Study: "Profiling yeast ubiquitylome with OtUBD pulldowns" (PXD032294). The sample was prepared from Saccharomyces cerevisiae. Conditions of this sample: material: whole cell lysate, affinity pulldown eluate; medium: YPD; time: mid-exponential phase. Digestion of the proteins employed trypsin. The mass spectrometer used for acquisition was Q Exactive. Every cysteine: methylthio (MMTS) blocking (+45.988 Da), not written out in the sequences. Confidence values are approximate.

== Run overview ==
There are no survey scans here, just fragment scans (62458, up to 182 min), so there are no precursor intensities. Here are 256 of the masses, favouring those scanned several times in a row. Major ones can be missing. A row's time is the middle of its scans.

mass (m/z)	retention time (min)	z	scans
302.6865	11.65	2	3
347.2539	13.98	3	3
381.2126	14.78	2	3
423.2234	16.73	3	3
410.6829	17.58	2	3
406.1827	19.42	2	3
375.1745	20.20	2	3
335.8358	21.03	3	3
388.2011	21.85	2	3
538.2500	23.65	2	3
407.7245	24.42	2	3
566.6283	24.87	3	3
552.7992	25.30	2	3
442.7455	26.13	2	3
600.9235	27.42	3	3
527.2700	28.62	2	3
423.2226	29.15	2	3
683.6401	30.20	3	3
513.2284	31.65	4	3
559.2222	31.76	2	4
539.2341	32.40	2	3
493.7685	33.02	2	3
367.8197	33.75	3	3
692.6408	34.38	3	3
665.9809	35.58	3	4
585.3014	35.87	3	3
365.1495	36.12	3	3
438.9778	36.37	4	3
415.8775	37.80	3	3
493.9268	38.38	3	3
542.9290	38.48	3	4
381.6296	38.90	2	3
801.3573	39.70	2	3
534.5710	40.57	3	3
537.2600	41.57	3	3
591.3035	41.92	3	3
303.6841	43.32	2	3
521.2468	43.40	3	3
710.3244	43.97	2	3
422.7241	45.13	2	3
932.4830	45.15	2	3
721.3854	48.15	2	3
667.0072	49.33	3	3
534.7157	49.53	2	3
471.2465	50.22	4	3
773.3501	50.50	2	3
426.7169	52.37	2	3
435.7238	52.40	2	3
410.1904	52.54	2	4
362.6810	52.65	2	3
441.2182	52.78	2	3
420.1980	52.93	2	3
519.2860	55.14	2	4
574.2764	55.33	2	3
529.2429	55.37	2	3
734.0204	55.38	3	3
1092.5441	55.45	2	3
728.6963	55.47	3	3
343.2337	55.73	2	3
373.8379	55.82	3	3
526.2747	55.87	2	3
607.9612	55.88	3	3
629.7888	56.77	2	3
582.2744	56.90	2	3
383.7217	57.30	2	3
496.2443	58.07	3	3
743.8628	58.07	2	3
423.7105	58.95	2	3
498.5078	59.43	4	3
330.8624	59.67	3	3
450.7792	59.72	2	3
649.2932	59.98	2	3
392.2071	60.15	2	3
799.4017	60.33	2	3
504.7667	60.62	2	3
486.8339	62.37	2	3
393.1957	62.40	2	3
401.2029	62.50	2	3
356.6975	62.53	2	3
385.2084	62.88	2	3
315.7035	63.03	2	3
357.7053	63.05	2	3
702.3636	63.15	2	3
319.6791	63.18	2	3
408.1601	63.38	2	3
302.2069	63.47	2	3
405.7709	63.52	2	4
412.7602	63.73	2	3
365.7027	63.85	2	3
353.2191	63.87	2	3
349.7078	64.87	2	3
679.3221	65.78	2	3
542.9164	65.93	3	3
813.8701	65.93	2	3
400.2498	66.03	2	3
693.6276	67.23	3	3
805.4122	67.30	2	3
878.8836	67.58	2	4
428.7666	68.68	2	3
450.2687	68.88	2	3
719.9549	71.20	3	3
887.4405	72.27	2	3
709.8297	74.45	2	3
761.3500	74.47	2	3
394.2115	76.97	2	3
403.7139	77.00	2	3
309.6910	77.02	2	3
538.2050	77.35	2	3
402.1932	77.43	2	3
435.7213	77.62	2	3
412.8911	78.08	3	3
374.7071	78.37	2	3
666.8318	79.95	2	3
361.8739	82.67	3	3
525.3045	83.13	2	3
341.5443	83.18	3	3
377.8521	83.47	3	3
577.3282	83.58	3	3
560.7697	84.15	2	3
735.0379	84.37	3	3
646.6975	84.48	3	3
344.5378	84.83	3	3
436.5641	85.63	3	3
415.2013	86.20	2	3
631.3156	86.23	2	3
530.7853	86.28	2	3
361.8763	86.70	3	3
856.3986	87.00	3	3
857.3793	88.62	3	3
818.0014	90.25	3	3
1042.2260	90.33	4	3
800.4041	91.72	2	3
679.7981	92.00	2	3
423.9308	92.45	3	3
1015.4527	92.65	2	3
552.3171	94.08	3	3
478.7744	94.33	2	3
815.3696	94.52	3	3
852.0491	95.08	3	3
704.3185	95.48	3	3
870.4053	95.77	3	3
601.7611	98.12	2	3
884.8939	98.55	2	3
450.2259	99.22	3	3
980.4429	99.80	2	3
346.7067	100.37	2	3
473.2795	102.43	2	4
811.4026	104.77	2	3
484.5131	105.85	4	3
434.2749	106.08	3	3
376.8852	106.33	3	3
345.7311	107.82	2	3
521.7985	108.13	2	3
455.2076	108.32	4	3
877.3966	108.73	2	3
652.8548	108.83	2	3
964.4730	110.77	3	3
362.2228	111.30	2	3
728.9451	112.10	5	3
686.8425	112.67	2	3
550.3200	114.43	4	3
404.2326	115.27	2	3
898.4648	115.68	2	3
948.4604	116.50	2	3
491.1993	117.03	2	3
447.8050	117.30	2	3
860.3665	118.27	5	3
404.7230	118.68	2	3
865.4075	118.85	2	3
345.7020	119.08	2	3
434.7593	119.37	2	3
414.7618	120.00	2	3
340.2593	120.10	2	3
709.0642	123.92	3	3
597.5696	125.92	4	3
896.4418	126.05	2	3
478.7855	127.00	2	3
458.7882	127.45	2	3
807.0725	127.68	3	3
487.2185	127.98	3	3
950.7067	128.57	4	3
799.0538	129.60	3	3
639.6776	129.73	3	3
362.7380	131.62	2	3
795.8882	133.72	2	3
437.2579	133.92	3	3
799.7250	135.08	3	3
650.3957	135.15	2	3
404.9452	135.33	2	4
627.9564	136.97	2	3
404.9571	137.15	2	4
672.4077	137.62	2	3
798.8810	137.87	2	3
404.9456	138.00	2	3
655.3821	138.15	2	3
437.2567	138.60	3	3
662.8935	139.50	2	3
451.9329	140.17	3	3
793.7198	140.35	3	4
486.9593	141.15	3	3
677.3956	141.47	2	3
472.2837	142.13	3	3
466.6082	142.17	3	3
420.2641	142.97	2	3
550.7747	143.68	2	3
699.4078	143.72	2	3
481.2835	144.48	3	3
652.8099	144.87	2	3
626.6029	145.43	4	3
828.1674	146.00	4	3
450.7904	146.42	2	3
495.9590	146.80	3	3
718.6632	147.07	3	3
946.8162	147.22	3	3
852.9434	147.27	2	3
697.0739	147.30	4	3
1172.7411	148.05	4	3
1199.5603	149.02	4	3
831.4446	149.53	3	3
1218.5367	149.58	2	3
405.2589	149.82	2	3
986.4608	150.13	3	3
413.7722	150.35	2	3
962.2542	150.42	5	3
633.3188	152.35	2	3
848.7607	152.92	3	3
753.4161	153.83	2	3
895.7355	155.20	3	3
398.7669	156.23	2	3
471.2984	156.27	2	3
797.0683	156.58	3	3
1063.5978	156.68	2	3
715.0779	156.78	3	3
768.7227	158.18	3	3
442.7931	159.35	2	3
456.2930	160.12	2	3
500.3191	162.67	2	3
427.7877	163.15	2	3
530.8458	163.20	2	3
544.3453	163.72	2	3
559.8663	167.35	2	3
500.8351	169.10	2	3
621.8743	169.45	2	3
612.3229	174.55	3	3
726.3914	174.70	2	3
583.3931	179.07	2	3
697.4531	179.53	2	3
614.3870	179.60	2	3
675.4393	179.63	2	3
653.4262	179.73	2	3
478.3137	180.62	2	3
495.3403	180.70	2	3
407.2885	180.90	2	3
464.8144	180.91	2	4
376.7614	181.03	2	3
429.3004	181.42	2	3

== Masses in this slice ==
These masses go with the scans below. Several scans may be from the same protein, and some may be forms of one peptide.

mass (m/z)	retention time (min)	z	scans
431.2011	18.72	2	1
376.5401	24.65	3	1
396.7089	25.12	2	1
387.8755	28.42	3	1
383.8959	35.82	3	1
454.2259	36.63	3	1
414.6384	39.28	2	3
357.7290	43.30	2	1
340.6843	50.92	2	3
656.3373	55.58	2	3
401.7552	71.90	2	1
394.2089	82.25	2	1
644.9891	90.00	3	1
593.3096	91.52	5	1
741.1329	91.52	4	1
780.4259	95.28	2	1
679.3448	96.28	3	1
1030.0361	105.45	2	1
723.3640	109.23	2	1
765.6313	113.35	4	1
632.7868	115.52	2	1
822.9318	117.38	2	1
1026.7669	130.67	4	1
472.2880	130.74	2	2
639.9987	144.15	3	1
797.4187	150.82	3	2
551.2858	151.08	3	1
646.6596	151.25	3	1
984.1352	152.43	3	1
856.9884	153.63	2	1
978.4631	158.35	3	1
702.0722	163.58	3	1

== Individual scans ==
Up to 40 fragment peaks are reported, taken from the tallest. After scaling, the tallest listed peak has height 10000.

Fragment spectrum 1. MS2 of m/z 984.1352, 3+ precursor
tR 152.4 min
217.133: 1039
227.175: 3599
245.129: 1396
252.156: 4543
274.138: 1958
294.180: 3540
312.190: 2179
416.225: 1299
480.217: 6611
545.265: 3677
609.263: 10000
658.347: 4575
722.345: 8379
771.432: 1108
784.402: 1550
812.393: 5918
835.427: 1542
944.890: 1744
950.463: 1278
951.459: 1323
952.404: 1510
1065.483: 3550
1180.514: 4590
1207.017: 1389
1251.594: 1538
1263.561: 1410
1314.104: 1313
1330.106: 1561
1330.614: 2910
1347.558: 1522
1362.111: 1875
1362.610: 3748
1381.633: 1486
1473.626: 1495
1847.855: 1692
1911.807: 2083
Interpreted peaks:
227.175	b2
294.180	internal-LPT-H2O
312.190	internal-LPT
416.225	y4-CH4SO
480.217	y4
545.265	y5-CH4SO
609.263	y5
658.347	y6-CH4SO
722.345	y6
771.432	y7-CH4SO
835.427	y7
950.463	y8
951.459	y8 13C
1065.483	y9
1180.514	y10
1330.106	y23-CH4SO++
1330.614	y23-CH4SO++ 13C
1362.111	y23++
1362.610	y23++ 13C
1911.807	y16
Hits:
#1 LLPTLFTDHPLNDEYDDDLLEGM(+15.99)TR as its M+1 isotope: 0.80
#2 LLPTLFTDHPLN(+0.98)DEYDDDLLEGM(+15.99)TR: 0.10

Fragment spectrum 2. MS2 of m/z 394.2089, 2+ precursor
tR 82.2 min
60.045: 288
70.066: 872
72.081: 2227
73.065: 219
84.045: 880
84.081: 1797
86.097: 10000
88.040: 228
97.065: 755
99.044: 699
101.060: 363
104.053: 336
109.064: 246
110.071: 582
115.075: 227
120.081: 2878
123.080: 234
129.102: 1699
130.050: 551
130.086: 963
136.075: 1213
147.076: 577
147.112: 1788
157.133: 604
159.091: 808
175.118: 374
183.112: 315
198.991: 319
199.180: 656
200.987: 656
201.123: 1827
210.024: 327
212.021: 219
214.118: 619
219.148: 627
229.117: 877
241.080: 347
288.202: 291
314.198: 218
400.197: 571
Interpreted peaks: no ion series assigned
Hits: no peptide assigned

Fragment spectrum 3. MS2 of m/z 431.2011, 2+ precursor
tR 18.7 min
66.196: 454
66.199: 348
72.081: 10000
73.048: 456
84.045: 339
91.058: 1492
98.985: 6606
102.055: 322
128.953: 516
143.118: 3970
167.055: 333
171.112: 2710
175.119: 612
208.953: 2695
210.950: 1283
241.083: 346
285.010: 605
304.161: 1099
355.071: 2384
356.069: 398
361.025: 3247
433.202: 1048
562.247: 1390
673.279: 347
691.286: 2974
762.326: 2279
Interpreted peaks:
72.081	immonium V
84.045	immonium E-H2O
102.055	immonium E
143.118	a2
171.112	b2
175.119	y1
304.161	y2
433.202	y3
562.247	y4
673.279	y5-H2O
691.286	y5
762.326	y6
Hits:
#1 VAEEEER: 0.99

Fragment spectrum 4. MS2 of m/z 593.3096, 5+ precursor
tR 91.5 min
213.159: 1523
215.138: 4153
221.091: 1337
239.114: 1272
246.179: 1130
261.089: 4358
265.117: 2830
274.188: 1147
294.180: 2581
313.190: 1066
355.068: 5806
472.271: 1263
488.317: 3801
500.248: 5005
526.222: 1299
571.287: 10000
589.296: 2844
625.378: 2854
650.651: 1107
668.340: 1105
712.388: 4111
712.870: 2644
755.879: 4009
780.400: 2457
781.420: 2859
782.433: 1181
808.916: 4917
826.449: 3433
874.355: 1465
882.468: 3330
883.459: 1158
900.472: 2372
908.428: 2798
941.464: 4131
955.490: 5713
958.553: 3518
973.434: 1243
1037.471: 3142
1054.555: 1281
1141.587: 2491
Interpreted peaks:
213.159	internal-IV
215.138	internal-LT
239.114	internal-TH
265.117	a2
274.188	y2
313.190	y5++
488.317	y4
500.248	b4-H2O
571.287	b5-H2O
589.296	b5
625.378	y5
668.340	b6-H2O
755.879	y14++
781.420	b7-H2O
826.449	y7
882.468	b8-H2O
883.459	b8-NH3
900.472	b8
955.490	y8
1054.555	y9
1141.587	y10
Hits:
#1 EYKPAPLTLAETHSPNASVENSHTIVR as its M+1 isotope: 0.90

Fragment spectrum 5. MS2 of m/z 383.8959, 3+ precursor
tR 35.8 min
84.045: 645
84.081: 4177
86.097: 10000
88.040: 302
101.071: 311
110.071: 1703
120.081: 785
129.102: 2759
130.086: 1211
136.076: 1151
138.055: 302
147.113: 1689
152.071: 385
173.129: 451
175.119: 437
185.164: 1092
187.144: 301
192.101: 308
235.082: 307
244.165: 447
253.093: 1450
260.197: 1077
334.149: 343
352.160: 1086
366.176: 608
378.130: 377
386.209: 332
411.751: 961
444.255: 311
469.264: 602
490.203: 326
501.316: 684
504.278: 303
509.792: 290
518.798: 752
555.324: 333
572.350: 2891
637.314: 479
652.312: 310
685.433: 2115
Interpreted peaks:
84.081	immonium K-NH3
86.097	immonium L/I
88.040	immonium D
110.071	immonium H
129.102	y1-H2O
130.086	y1-NH3
147.113	y1
185.164	a2
244.165	y2
253.093	internal-DH
352.160	internal-VDH
366.176	internal-DHI
411.751	y7++
469.264	y8++
501.316	y4
509.792	y9-H2O++
518.798	y9++
555.324	y5-NH3
572.350	y5
685.433	y6
Hits:
#1 LVDHIATRPK: 0.99

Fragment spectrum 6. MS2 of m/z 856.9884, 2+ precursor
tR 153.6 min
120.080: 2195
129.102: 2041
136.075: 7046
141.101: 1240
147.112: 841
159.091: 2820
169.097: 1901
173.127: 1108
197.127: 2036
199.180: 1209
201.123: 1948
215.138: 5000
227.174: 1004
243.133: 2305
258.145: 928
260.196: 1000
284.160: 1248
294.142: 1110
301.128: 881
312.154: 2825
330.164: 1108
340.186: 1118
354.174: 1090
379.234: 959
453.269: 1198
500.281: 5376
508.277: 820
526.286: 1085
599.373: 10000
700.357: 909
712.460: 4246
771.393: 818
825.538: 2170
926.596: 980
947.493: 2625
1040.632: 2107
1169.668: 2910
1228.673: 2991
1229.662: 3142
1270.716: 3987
Interpreted peaks:
129.102	y1-H2O
147.112	y1
173.127	internal-IS-CO
199.180	internal-IL-CO
201.123	internal-IS
215.138	a2
227.174	internal-IL
243.133	b2
260.196	y2
312.154	b3-H2O
330.164	b3
340.186	internal-LPE
453.269	internal-ILPE
526.286	b5-H2O
599.373	y5
712.460	y6
825.538	y7
926.596	y8
1040.632	y9
1169.668	y10
1270.716	y11
Hits:
#1 EISLTENTILPEIIK: 0.99

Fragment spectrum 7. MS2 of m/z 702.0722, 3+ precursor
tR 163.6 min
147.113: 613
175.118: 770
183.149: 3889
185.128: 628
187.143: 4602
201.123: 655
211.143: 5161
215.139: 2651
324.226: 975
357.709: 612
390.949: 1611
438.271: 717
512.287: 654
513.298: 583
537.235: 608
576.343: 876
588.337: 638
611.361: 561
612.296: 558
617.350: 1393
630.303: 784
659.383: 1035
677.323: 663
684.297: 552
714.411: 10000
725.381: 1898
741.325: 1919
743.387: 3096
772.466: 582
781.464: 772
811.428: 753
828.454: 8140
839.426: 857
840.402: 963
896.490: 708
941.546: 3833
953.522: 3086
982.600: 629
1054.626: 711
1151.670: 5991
Interpreted peaks:
175.118	y1
183.149	internal-IP-CO
187.143	a2
211.143	internal-IP
215.139	b2
324.226	internal-IPL
357.709	y6++
438.271	internal-PLIN
513.298	y4-NH3
576.343	y10++
612.296	b6-H2O
617.350	y5
630.303	b6
714.411	y6
725.381	b7-H2O
743.387	b7
811.428	y7-NH3
828.454	y7
941.546	y8
953.522	b9
1054.626	y9
1151.670	y10
Hits:
#1 LTEQTGIPLPLINPSELLR: 0.99

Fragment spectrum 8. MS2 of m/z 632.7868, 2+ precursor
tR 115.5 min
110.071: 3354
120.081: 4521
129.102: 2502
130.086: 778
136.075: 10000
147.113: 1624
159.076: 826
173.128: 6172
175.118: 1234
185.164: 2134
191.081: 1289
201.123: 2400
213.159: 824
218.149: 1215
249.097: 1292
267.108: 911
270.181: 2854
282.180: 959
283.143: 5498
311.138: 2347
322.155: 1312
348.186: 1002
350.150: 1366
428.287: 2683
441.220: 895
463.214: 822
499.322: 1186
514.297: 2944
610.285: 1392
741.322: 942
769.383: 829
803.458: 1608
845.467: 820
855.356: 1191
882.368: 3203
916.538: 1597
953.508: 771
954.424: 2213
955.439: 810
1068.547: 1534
Interpreted peaks:
120.081	immonium F
129.102	y1-H2O
130.086	y1-NH3
136.075	immonium Y
147.113	y1
283.143	a2
311.138	b2
348.186	y3
463.214	y4
610.285	y5
741.322	y6
855.356	y7
954.424	y8
Hits:
#1 YFVNMFDSNK: 0.99

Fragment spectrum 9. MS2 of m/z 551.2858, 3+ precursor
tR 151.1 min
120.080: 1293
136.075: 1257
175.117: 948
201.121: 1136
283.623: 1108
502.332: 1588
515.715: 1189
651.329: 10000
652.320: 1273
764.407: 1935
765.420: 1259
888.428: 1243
Interpreted peaks:
175.117	y1
201.121	internal-SL
502.332	y4
651.329	y5
764.407	y6
888.428	b8
Hits:
#1 EKEETASLLCTLIR: 0.90

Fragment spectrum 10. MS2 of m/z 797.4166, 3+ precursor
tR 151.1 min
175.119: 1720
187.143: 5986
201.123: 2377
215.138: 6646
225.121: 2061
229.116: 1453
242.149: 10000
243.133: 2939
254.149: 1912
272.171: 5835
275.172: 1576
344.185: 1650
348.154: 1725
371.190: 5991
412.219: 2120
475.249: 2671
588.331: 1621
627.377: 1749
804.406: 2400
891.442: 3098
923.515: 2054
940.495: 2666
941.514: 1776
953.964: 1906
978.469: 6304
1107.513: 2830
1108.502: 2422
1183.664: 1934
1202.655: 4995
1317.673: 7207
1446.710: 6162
Interpreted peaks:
175.119	y1
215.138	internal-EI-CO
225.121	b2-NH3
242.149	b2
243.133	internal-EI
272.171	y2
348.154	internal-FAE
371.190	b3
627.377	y5
953.964	y16++
1202.655	y10
1317.673	y11
1446.710	y12
Hits:
#1 LQEIFAEIEN(+0.98)GNFEKEILPR: 0.90

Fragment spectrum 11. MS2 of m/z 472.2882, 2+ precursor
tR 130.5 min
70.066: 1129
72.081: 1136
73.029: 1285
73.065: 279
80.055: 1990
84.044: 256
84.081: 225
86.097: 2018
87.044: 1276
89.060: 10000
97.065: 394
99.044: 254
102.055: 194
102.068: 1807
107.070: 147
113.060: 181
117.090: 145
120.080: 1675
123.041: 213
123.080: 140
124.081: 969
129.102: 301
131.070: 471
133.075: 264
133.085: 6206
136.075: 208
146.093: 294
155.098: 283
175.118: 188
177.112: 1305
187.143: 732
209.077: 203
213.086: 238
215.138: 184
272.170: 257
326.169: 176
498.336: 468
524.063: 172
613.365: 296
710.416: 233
Interpreted peaks: no ion series assigned
Hits: unknown

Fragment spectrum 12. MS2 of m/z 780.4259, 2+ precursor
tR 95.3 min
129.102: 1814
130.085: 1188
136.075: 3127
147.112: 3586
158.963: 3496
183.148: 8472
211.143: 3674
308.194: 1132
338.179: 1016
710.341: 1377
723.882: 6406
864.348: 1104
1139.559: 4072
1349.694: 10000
Interpreted peaks:
129.102	y1-H2O
130.085	y1-NH3
136.075	immonium Y
147.112	y1
183.148	a2
211.143	b2
308.194	b3
710.341	y6
723.882	y13++
1139.559	y10
1349.694	y12
Hits:
#1 LPPLSTQISNQYAK: 0.90

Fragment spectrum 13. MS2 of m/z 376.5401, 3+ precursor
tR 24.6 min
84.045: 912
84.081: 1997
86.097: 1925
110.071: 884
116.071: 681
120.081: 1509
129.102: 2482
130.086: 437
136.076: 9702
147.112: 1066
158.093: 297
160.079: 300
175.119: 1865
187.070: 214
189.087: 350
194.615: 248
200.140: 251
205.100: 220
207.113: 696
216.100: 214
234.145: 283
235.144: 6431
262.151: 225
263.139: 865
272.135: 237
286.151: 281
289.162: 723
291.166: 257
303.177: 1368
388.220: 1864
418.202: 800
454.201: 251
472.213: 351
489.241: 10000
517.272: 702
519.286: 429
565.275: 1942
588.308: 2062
Interpreted peaks:
84.045	immonium Q-NH3
84.081	immonium K-NH3
86.097	immonium L/I
129.102	y1-H2O
130.086	y1-NH3
147.112	y1
194.615	y4++
200.140	b2
234.145	y2
291.166	y3
388.220	y4
Hits:
#1 AKPLSQDPGSK: 0.90

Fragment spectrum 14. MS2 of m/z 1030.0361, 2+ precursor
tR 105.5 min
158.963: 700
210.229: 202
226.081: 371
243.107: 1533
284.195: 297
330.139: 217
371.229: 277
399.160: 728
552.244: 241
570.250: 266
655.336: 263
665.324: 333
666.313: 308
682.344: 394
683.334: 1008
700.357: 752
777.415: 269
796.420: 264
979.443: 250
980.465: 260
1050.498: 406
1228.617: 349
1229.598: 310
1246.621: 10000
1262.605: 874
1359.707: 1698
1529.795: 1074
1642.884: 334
Interpreted peaks:
226.081	b2-NH3
243.107	b2
284.195	internal-LGL
330.139	b3
371.229	internal-SLGL
399.160	b4-H2O
570.250	b6-NH3
682.344	b7-H2O
683.334	b7-NH3
700.357	b7
796.420	b8-NH3
1050.498	y11
1228.617	y13-H2O
1229.598	y13-NH3
1246.621	y13
1359.707	y14
1529.795	y16
1642.884	y17
Hits:
#1 NQSSLGLIPVASATSNTSSPK: 0.90

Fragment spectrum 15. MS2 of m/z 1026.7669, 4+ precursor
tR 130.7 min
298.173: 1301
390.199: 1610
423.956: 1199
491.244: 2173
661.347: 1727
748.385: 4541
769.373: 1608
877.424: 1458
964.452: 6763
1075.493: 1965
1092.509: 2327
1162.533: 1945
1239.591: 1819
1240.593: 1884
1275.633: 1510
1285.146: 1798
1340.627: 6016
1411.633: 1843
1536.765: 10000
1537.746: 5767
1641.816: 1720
Interpreted peaks:
298.173	internal-TPV
390.199	y4
491.244	y5
661.347	y7
748.385	y8
877.424	y9
964.452	y10
1075.493	y11-NH3
1092.509	y11
1239.591	y12
1240.593	y12 13C
1275.633	b24-NH3++
1340.627	y13
1536.765	y15
Hits:
#1 VAPAENNIALHFHNLPTPVSNTQTPVTFQSESGLTGGEK as its M+1 isotope: 0.65
#2 VAPAENNIALHFHN(+0.98)LPTPVSNTQTPVTFQSESGLTGGEK: 0.05
#3 VAPAEN(+0.98)NIALHFHNLPTPVSNTQTPVTFQSESGLTGGEK: 0.05
#4 VAPAENNIALHFHNLPTPVSN(+0.98)TQTPVTFQSESGLTGGEK: 0.05

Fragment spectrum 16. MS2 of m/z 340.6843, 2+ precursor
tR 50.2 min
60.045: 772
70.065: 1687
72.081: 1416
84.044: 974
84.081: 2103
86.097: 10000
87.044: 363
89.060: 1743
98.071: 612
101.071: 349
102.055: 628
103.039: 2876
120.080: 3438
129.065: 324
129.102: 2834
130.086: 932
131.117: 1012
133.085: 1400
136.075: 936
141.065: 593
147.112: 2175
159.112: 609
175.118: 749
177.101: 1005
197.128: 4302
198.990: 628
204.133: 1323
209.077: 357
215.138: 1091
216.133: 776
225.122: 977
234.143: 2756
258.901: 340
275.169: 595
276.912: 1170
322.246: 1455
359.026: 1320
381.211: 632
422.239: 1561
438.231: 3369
Interpreted peaks: no ion series assigned
Hits: unknown

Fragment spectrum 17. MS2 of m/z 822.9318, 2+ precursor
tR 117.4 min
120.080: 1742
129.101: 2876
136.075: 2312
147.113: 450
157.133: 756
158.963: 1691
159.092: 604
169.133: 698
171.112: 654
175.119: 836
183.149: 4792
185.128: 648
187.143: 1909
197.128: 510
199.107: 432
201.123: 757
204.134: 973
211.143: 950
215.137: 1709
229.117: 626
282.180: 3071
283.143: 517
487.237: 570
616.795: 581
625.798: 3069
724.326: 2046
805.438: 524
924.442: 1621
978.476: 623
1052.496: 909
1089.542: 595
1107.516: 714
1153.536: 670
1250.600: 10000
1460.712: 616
Interpreted peaks:
136.075	immonium Y
157.133	a2
171.112	internal-LG
175.119	y1
183.149	internal-LP-CO
185.128	b2
199.107	internal-PT
201.123	internal-SL
211.143	internal-LP
282.180	b3
616.795	y11-H2O++
625.798	y11++
724.326	y6
924.442	y8
1052.496	y9
1153.536	y10
1250.600	y11
1460.712	y13
Hits:
#1 ALPIPTQSLGEYAER: 0.99

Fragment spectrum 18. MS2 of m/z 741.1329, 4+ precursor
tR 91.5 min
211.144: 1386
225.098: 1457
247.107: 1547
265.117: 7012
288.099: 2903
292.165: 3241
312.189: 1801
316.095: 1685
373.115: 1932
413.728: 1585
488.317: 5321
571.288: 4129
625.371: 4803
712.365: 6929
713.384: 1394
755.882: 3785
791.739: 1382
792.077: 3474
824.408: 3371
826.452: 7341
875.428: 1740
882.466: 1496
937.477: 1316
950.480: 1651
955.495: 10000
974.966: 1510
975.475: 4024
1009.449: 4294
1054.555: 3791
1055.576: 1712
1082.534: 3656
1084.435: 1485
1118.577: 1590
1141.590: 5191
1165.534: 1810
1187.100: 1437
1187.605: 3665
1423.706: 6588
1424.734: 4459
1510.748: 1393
Interpreted peaks:
211.144	internal-PL
225.098	internal-HS
265.117	a2
292.165	internal-YK
312.189	internal-PLT
413.728	y7++
488.317	y4
571.288	b5-H2O
625.371	y5
712.365	y13++
755.882	y14++
791.739	y22+++
792.077	y22+++ 13C
824.408	y15++
826.452	y7
875.428	b16++
882.466	b8-H2O
937.477	y8-H2O
955.495	y8
974.966	y18++
1054.555	y9
1141.590	y10
1187.100	y22++
1187.605	y22++ 13C
1423.706	y13
1510.748	y14
Hits:
#1 EYKPAPLTLAETHSPNASVENSHTIVR: 0.90

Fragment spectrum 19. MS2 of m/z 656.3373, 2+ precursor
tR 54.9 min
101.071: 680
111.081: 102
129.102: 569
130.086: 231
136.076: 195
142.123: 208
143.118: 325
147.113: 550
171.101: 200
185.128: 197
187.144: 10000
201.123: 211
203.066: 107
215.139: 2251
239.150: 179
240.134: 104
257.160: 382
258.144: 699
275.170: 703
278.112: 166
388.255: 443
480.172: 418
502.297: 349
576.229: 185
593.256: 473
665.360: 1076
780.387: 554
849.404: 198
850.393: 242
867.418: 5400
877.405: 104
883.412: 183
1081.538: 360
Interpreted peaks: no ion series assigned
Hits: not identified

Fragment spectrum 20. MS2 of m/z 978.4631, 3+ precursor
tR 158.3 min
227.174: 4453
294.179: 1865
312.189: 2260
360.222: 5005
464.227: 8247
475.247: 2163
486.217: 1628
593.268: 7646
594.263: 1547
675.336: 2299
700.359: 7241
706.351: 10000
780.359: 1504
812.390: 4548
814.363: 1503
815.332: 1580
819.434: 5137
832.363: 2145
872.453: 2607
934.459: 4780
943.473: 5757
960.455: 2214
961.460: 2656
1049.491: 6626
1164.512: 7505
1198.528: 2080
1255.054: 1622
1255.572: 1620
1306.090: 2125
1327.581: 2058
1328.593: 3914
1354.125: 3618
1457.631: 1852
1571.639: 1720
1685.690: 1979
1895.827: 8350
Interpreted peaks:
227.174	b2
294.179	internal-LPT-H2O
312.189	internal-LPT
464.227	y4
593.268	y5
706.351	y6
819.434	y7
934.459	y8
1049.491	y9
1164.512	y10
1198.528	y20++
1255.054	y21++
1255.572	b22-NH3++
1327.581	y11
1571.639	y13
1685.690	y14
1895.827	y16
Hits:
#1 LLPTLFTDHPLNDEYDDDLLEGMTR: 0.99

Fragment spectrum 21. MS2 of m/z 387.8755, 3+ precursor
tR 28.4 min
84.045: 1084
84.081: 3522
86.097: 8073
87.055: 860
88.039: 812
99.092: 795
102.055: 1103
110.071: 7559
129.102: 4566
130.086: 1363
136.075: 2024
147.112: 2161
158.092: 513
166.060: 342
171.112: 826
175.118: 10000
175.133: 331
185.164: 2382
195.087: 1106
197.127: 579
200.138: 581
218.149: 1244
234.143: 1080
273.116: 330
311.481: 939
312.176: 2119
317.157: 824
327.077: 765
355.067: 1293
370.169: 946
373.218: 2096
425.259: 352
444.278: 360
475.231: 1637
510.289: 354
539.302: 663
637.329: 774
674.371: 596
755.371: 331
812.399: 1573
Interpreted peaks:
84.045	immonium E-H2O
86.097	immonium L/I
87.055	immonium N
102.055	immonium E
110.071	immonium H
158.092	y1-NH3
175.118	y1
185.164	a2
195.087	internal-HG
312.176	y2
317.157	y8+++
425.259	y3
475.231	y8++
539.302	y4
755.371	y6
812.399	y7
Hits:
#1 VIHGSENLHR: 0.99

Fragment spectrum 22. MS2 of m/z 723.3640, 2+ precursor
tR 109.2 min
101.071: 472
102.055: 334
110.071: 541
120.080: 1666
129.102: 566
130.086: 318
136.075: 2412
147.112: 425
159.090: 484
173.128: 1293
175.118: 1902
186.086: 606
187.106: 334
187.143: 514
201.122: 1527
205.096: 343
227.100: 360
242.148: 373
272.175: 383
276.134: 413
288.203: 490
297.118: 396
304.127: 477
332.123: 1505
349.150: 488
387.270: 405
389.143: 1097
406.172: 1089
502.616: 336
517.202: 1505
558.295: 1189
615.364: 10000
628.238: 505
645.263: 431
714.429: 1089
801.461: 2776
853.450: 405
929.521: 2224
Interpreted peaks:
101.071	immonium Q
136.075	immonium Y
175.118	y1
186.086	internal-GQ
187.106	internal-SV
288.203	y2
304.127	a3
332.123	b3
349.150	internal-YGQ
387.270	y3
389.143	b4
406.172	internal-GYGQ
517.202	b5
615.364	y5
628.238	b6-NH3
645.263	b6
714.429	y6
801.461	y7
929.521	y8
Hits:
#1 (-17.03)-QGYGQQSVPMVIR: 0.99

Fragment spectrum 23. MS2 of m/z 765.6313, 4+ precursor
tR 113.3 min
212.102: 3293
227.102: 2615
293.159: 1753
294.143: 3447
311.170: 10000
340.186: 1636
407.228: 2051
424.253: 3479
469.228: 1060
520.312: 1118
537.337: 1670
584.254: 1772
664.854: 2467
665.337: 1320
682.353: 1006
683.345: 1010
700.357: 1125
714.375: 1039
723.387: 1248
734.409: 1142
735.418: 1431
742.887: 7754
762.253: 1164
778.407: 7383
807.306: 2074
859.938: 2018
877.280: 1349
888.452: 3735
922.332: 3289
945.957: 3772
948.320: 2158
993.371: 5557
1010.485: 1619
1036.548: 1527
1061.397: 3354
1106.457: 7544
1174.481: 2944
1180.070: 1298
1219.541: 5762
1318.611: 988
Interpreted peaks:
340.186	internal-LPE
469.228	internal-PELE
584.254	internal-PELED
682.353	b7-H2O
700.357	b7
714.375	y12++
723.387	y6
742.887	y13++
778.407	y14++
859.938	y15++
888.452	y16++
945.957	y17++
1010.485	y18++
1180.070	y21++
Hits:
#1 GLQNSSLPELEDGYAGGYQSLRPSHNLR as its M+1 isotope: 0.90

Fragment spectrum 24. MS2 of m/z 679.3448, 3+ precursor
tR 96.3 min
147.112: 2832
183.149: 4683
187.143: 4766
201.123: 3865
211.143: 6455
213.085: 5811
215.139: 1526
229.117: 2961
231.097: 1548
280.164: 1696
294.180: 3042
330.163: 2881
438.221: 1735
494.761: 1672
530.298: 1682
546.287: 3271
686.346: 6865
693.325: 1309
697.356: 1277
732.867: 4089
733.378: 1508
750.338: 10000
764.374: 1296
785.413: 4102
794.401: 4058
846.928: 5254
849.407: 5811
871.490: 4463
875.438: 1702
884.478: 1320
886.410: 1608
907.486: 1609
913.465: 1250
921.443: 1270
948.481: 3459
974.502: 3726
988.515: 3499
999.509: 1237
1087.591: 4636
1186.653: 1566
Interpreted peaks:
147.112	y1
213.085	b2-H2O
231.097	b2
294.180	y2
330.163	internal-TLD
697.356	y11++
732.867	y12++
794.401	y6
846.928	y14++
907.486	y7
Hits:
#1 (+42.01)-STLDIAEDNKIKNEEFK: 0.99

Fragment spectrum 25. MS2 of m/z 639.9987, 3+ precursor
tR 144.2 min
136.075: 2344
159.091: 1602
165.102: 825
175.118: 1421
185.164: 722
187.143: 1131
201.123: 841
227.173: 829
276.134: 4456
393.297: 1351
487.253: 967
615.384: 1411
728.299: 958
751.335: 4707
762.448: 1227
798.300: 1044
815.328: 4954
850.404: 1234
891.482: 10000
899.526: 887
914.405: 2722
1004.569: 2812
Interpreted peaks:
136.075	immonium Y
175.118	y1
487.253	internal-PLFE
615.384	b5
728.299	y5
751.335	y6-CH4SO
762.448	b6
798.300	y6-NH3
815.328	y6
850.404	y7-CH4SO
891.482	b7
914.405	y7
1004.569	b8
Hits:
#1 KLYPLFEIVSNEM(+15.99)YR: 0.99

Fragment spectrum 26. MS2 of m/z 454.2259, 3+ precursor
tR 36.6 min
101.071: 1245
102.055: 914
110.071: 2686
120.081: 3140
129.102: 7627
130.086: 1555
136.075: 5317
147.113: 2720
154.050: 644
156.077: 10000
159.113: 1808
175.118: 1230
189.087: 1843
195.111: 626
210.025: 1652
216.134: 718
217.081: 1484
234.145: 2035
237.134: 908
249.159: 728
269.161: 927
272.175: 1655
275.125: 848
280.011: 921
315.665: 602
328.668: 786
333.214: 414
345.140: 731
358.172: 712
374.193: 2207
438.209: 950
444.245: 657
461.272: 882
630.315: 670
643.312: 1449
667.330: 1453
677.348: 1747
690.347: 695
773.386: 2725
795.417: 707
Interpreted peaks:
101.071	immonium Q
102.055	immonium E
110.071	immonium H
120.081	immonium F
129.102	y1-H2O
130.086	y1-NH3
136.075	immonium Y
147.113	y1
216.134	y2-H2O
234.145	y2
237.134	b2
333.214	y3
345.140	internal-SEQ
374.193	b3
444.245	y4-NH3
461.272	y4
677.348	y6
Hits:
#1 VHHFYSEQVSK: 0.99

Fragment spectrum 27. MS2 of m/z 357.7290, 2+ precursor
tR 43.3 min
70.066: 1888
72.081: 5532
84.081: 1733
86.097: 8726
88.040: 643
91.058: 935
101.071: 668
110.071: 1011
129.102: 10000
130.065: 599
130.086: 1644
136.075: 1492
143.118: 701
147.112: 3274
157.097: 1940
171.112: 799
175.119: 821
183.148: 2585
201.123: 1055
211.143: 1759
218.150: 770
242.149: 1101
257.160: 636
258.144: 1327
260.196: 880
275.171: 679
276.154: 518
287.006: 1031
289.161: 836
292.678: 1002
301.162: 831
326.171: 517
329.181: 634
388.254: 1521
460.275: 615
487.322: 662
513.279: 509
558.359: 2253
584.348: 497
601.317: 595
Interpreted peaks:
72.081	immonium V
84.081	immonium K-NH3
86.097	immonium L/I
101.071	immonium Q
129.102	a2
130.086	y1-NH3
143.118	internal-VA-CO
147.112	y1
157.097	b2
171.112	internal-VA
242.149	internal-LQ
257.160	y2-H2O
258.144	y2-NH3
275.171	y2
388.254	y3
487.322	y4
558.359	y5
Hits:
#1 GVAVLQK: 0.99

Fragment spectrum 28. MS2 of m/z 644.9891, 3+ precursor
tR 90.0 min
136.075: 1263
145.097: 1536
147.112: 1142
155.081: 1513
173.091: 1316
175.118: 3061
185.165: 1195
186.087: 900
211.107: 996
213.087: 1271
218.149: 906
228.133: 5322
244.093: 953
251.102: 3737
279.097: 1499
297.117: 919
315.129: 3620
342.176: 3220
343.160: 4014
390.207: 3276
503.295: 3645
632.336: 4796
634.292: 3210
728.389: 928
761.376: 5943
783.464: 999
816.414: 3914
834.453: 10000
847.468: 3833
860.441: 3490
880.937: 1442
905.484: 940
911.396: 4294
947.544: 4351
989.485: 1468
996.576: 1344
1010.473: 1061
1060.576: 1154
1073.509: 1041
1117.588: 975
Interpreted peaks:
145.097	a2
155.081	b2-H2O
173.091	b2
175.118	y1
297.117	internal-EGQ-H2O
315.129	internal-EGQ
390.207	y3
503.295	y4
632.336	y5
761.376	y6
816.414	y14++
860.441	y7
880.937	y15++
989.485	y8
1073.509	b10
1117.588	y9
Hits:
#1 ATEGQLTDKEVEELTNR: 0.99

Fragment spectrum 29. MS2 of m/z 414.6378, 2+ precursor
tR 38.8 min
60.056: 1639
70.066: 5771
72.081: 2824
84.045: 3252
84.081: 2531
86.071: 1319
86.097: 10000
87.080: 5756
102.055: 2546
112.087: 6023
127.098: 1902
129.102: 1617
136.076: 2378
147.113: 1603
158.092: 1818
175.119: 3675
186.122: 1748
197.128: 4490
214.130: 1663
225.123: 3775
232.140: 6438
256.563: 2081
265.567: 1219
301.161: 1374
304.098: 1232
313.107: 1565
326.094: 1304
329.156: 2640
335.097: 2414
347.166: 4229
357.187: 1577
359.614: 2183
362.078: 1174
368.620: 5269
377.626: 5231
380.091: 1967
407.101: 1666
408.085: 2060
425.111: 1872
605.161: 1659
Interpreted peaks: no ion series assigned
Hits: unknown

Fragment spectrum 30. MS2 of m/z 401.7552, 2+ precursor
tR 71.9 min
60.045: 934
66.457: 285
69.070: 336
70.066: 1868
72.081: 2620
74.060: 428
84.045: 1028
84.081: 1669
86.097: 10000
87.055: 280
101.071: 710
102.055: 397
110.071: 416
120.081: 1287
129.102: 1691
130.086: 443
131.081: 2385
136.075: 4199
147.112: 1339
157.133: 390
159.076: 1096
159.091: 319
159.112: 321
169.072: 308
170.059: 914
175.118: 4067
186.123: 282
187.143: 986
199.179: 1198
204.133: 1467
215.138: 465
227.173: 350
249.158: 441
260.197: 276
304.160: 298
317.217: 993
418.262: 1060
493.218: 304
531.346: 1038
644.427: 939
Interpreted peaks:
60.045	a1
74.060	immonium T
84.081	immonium K-NH3
86.097	immonium L/I
129.102	y1-H2O
130.086	y1-NH3
131.081	a2
147.112	y1
159.076	b2
186.123	y2-H2O
187.143	internal-IT-CO
199.179	internal-II-CO
204.133	y2
215.138	internal-IT
227.173	internal-II
317.217	y3
418.262	y4
531.346	y5
644.427	y6
Hits:
#1 SAIITIGK: 0.99

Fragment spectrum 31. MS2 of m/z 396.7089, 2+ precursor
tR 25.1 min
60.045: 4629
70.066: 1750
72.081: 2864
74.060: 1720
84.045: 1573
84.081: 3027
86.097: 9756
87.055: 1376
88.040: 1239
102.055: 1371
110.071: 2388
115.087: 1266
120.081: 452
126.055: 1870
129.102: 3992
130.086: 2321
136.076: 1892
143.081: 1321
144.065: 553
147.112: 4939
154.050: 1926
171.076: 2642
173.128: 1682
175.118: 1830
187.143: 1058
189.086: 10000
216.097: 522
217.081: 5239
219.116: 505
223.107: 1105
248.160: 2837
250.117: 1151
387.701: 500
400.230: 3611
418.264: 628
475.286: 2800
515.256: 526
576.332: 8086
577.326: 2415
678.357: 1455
Interpreted peaks:
60.045	a1
74.060	immonium T
84.045	immonium E-H2O
84.081	immonium K-NH3
86.097	immonium L/I
102.055	immonium E
129.102	y1-H2O
130.086	y1-NH3
147.112	y1
189.086	a2
216.097	internal-TGG
217.081	b2
248.160	y2
387.701	parent-H2O++
418.264	y4
475.286	y5
576.332	y6
Hits:
#1 SETGGLTK: 0.99

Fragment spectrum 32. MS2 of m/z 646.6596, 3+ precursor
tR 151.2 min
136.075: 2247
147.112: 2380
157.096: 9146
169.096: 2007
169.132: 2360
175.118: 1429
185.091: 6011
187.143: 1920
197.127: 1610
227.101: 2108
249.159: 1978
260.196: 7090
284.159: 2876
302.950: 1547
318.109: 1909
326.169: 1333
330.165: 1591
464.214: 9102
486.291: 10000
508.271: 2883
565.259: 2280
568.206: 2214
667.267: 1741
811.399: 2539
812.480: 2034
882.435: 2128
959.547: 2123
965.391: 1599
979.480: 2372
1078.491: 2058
Interpreted peaks: no ion series assigned
Hits: no confident match

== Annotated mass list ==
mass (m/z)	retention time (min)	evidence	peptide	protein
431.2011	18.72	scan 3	VAEEEER	RCF2
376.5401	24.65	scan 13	AKPLSQDPGSK	TRM8
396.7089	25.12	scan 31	SETGGLTK	YOL098C
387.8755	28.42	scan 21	VIHGSENLHR	VSB1
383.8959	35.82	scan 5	LVDHIATRPK	ENT5
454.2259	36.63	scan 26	VHHFYSEQVSK	UME1
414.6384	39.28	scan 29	unlabelled	-
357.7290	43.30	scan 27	GVAVLQK	SST2
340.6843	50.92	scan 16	unlabelled	-
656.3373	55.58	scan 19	unlabelled	-
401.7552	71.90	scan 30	SAIITIGK	TOR1
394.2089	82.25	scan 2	unlabelled	-
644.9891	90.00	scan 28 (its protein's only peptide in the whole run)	ATEGQLTDKEVEELTNR	IRC5 (rests on one peptide)
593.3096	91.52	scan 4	EYKPAPLTLAETHSPNASVENSHTIVR as its M+1 isotope	SST2
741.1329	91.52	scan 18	EYKPAPLTLAETHSPNASVENSHTIVR	SST2
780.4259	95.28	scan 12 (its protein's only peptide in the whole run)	LPPLSTQISNQYAK	YOL036W (rests on one peptide)
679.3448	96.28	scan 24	(+42.01)-STLDIAEDNKIKNEEFK	UME1
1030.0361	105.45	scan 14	NQSSLGLIPVASATSNTSSPK	YNL058C (or a close relative)
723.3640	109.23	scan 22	(-17.03)-QGYGQQSVPMVIR	GMH1
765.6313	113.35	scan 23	GLQNSSLPELEDGYAGGYQSLRPSHNLR as its M+1 isotope	VSB1
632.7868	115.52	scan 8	YFVNMFDSNK	YOL098C
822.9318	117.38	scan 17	ALPIPTQSLGEYAER	TOR1
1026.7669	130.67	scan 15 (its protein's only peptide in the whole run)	VAPAENNIALHFHNLPTPVSNTQTPVTFQSESGLTGGEK as its M+1 isotope (uncertain)	YOL036W (rests on one peptide)
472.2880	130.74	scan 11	unlabelled	-
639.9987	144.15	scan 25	KLYPLFEIVSNEM(+15.99)YR	SST2
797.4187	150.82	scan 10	LQEIFAEIEN(+0.98)GNFEKEILPR	YOL098C
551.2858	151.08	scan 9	EKEETASLLCTLIR	TOR1
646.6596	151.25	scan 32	unlabelled	-
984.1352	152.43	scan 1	LLPTLFTDHPLNDEYDDDLLEGM(+15.99)TR as its M+1 isotope (uncertain)	MTR10
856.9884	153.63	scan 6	EISLTENTILPEIIK	MTR10
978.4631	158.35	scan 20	LLPTLFTDHPLNDEYDDDLLEGMTR	MTR10
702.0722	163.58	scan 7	LTEQTGIPLPLINPSELLR	TOR1

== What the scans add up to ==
- Scans 1, 6 and 20: 2 peptides of mRNA transport regulator MTR10 (MTR10, Q99189). These scans cover residues 283-307 and 461-475 of its 972 residues.
- Scans 4, 18, 25 and 27: 3 peptides of Protein SST2 (SST2, P11972). These scans cover residues 137-143, 604-630 and 655-669 of its 698 residues.
- Scans 7, 9, 17 and 30: 4 peptides of Serine/threonine-protein kinase TOR1 (TOR1, P35169). These scans cover residues 726-739, 1093-1100, 1324-1338 and 2375-2393 of its 2470 residues.
- Scans 8, 10 and 31: 3 peptides of Uncharacterized protein YOL098C (YOL098C, Q12496). These scans cover residues 182-189, 723-742 and 982-991 of its 1037 residues.
- Scans 12 and 15: 2 peptides of Uncharacterized protein YOL036W (YOL036W, Q08206). These scans cover residues 363-415 of its 761 residues.
- Scans 21 and 23: 2 peptides of Vacuolar basic amino acid transporter VSB1 (VSB1, P53273). These scans cover residues 80-89 and 162-189 of its 1036 residues.
- Scans 24 and 26: 2 peptides of Transcriptional regulatory protein UME1 (UME1, Q03010). These scans cover residues 2-18 and 336-346 of its 460 residues.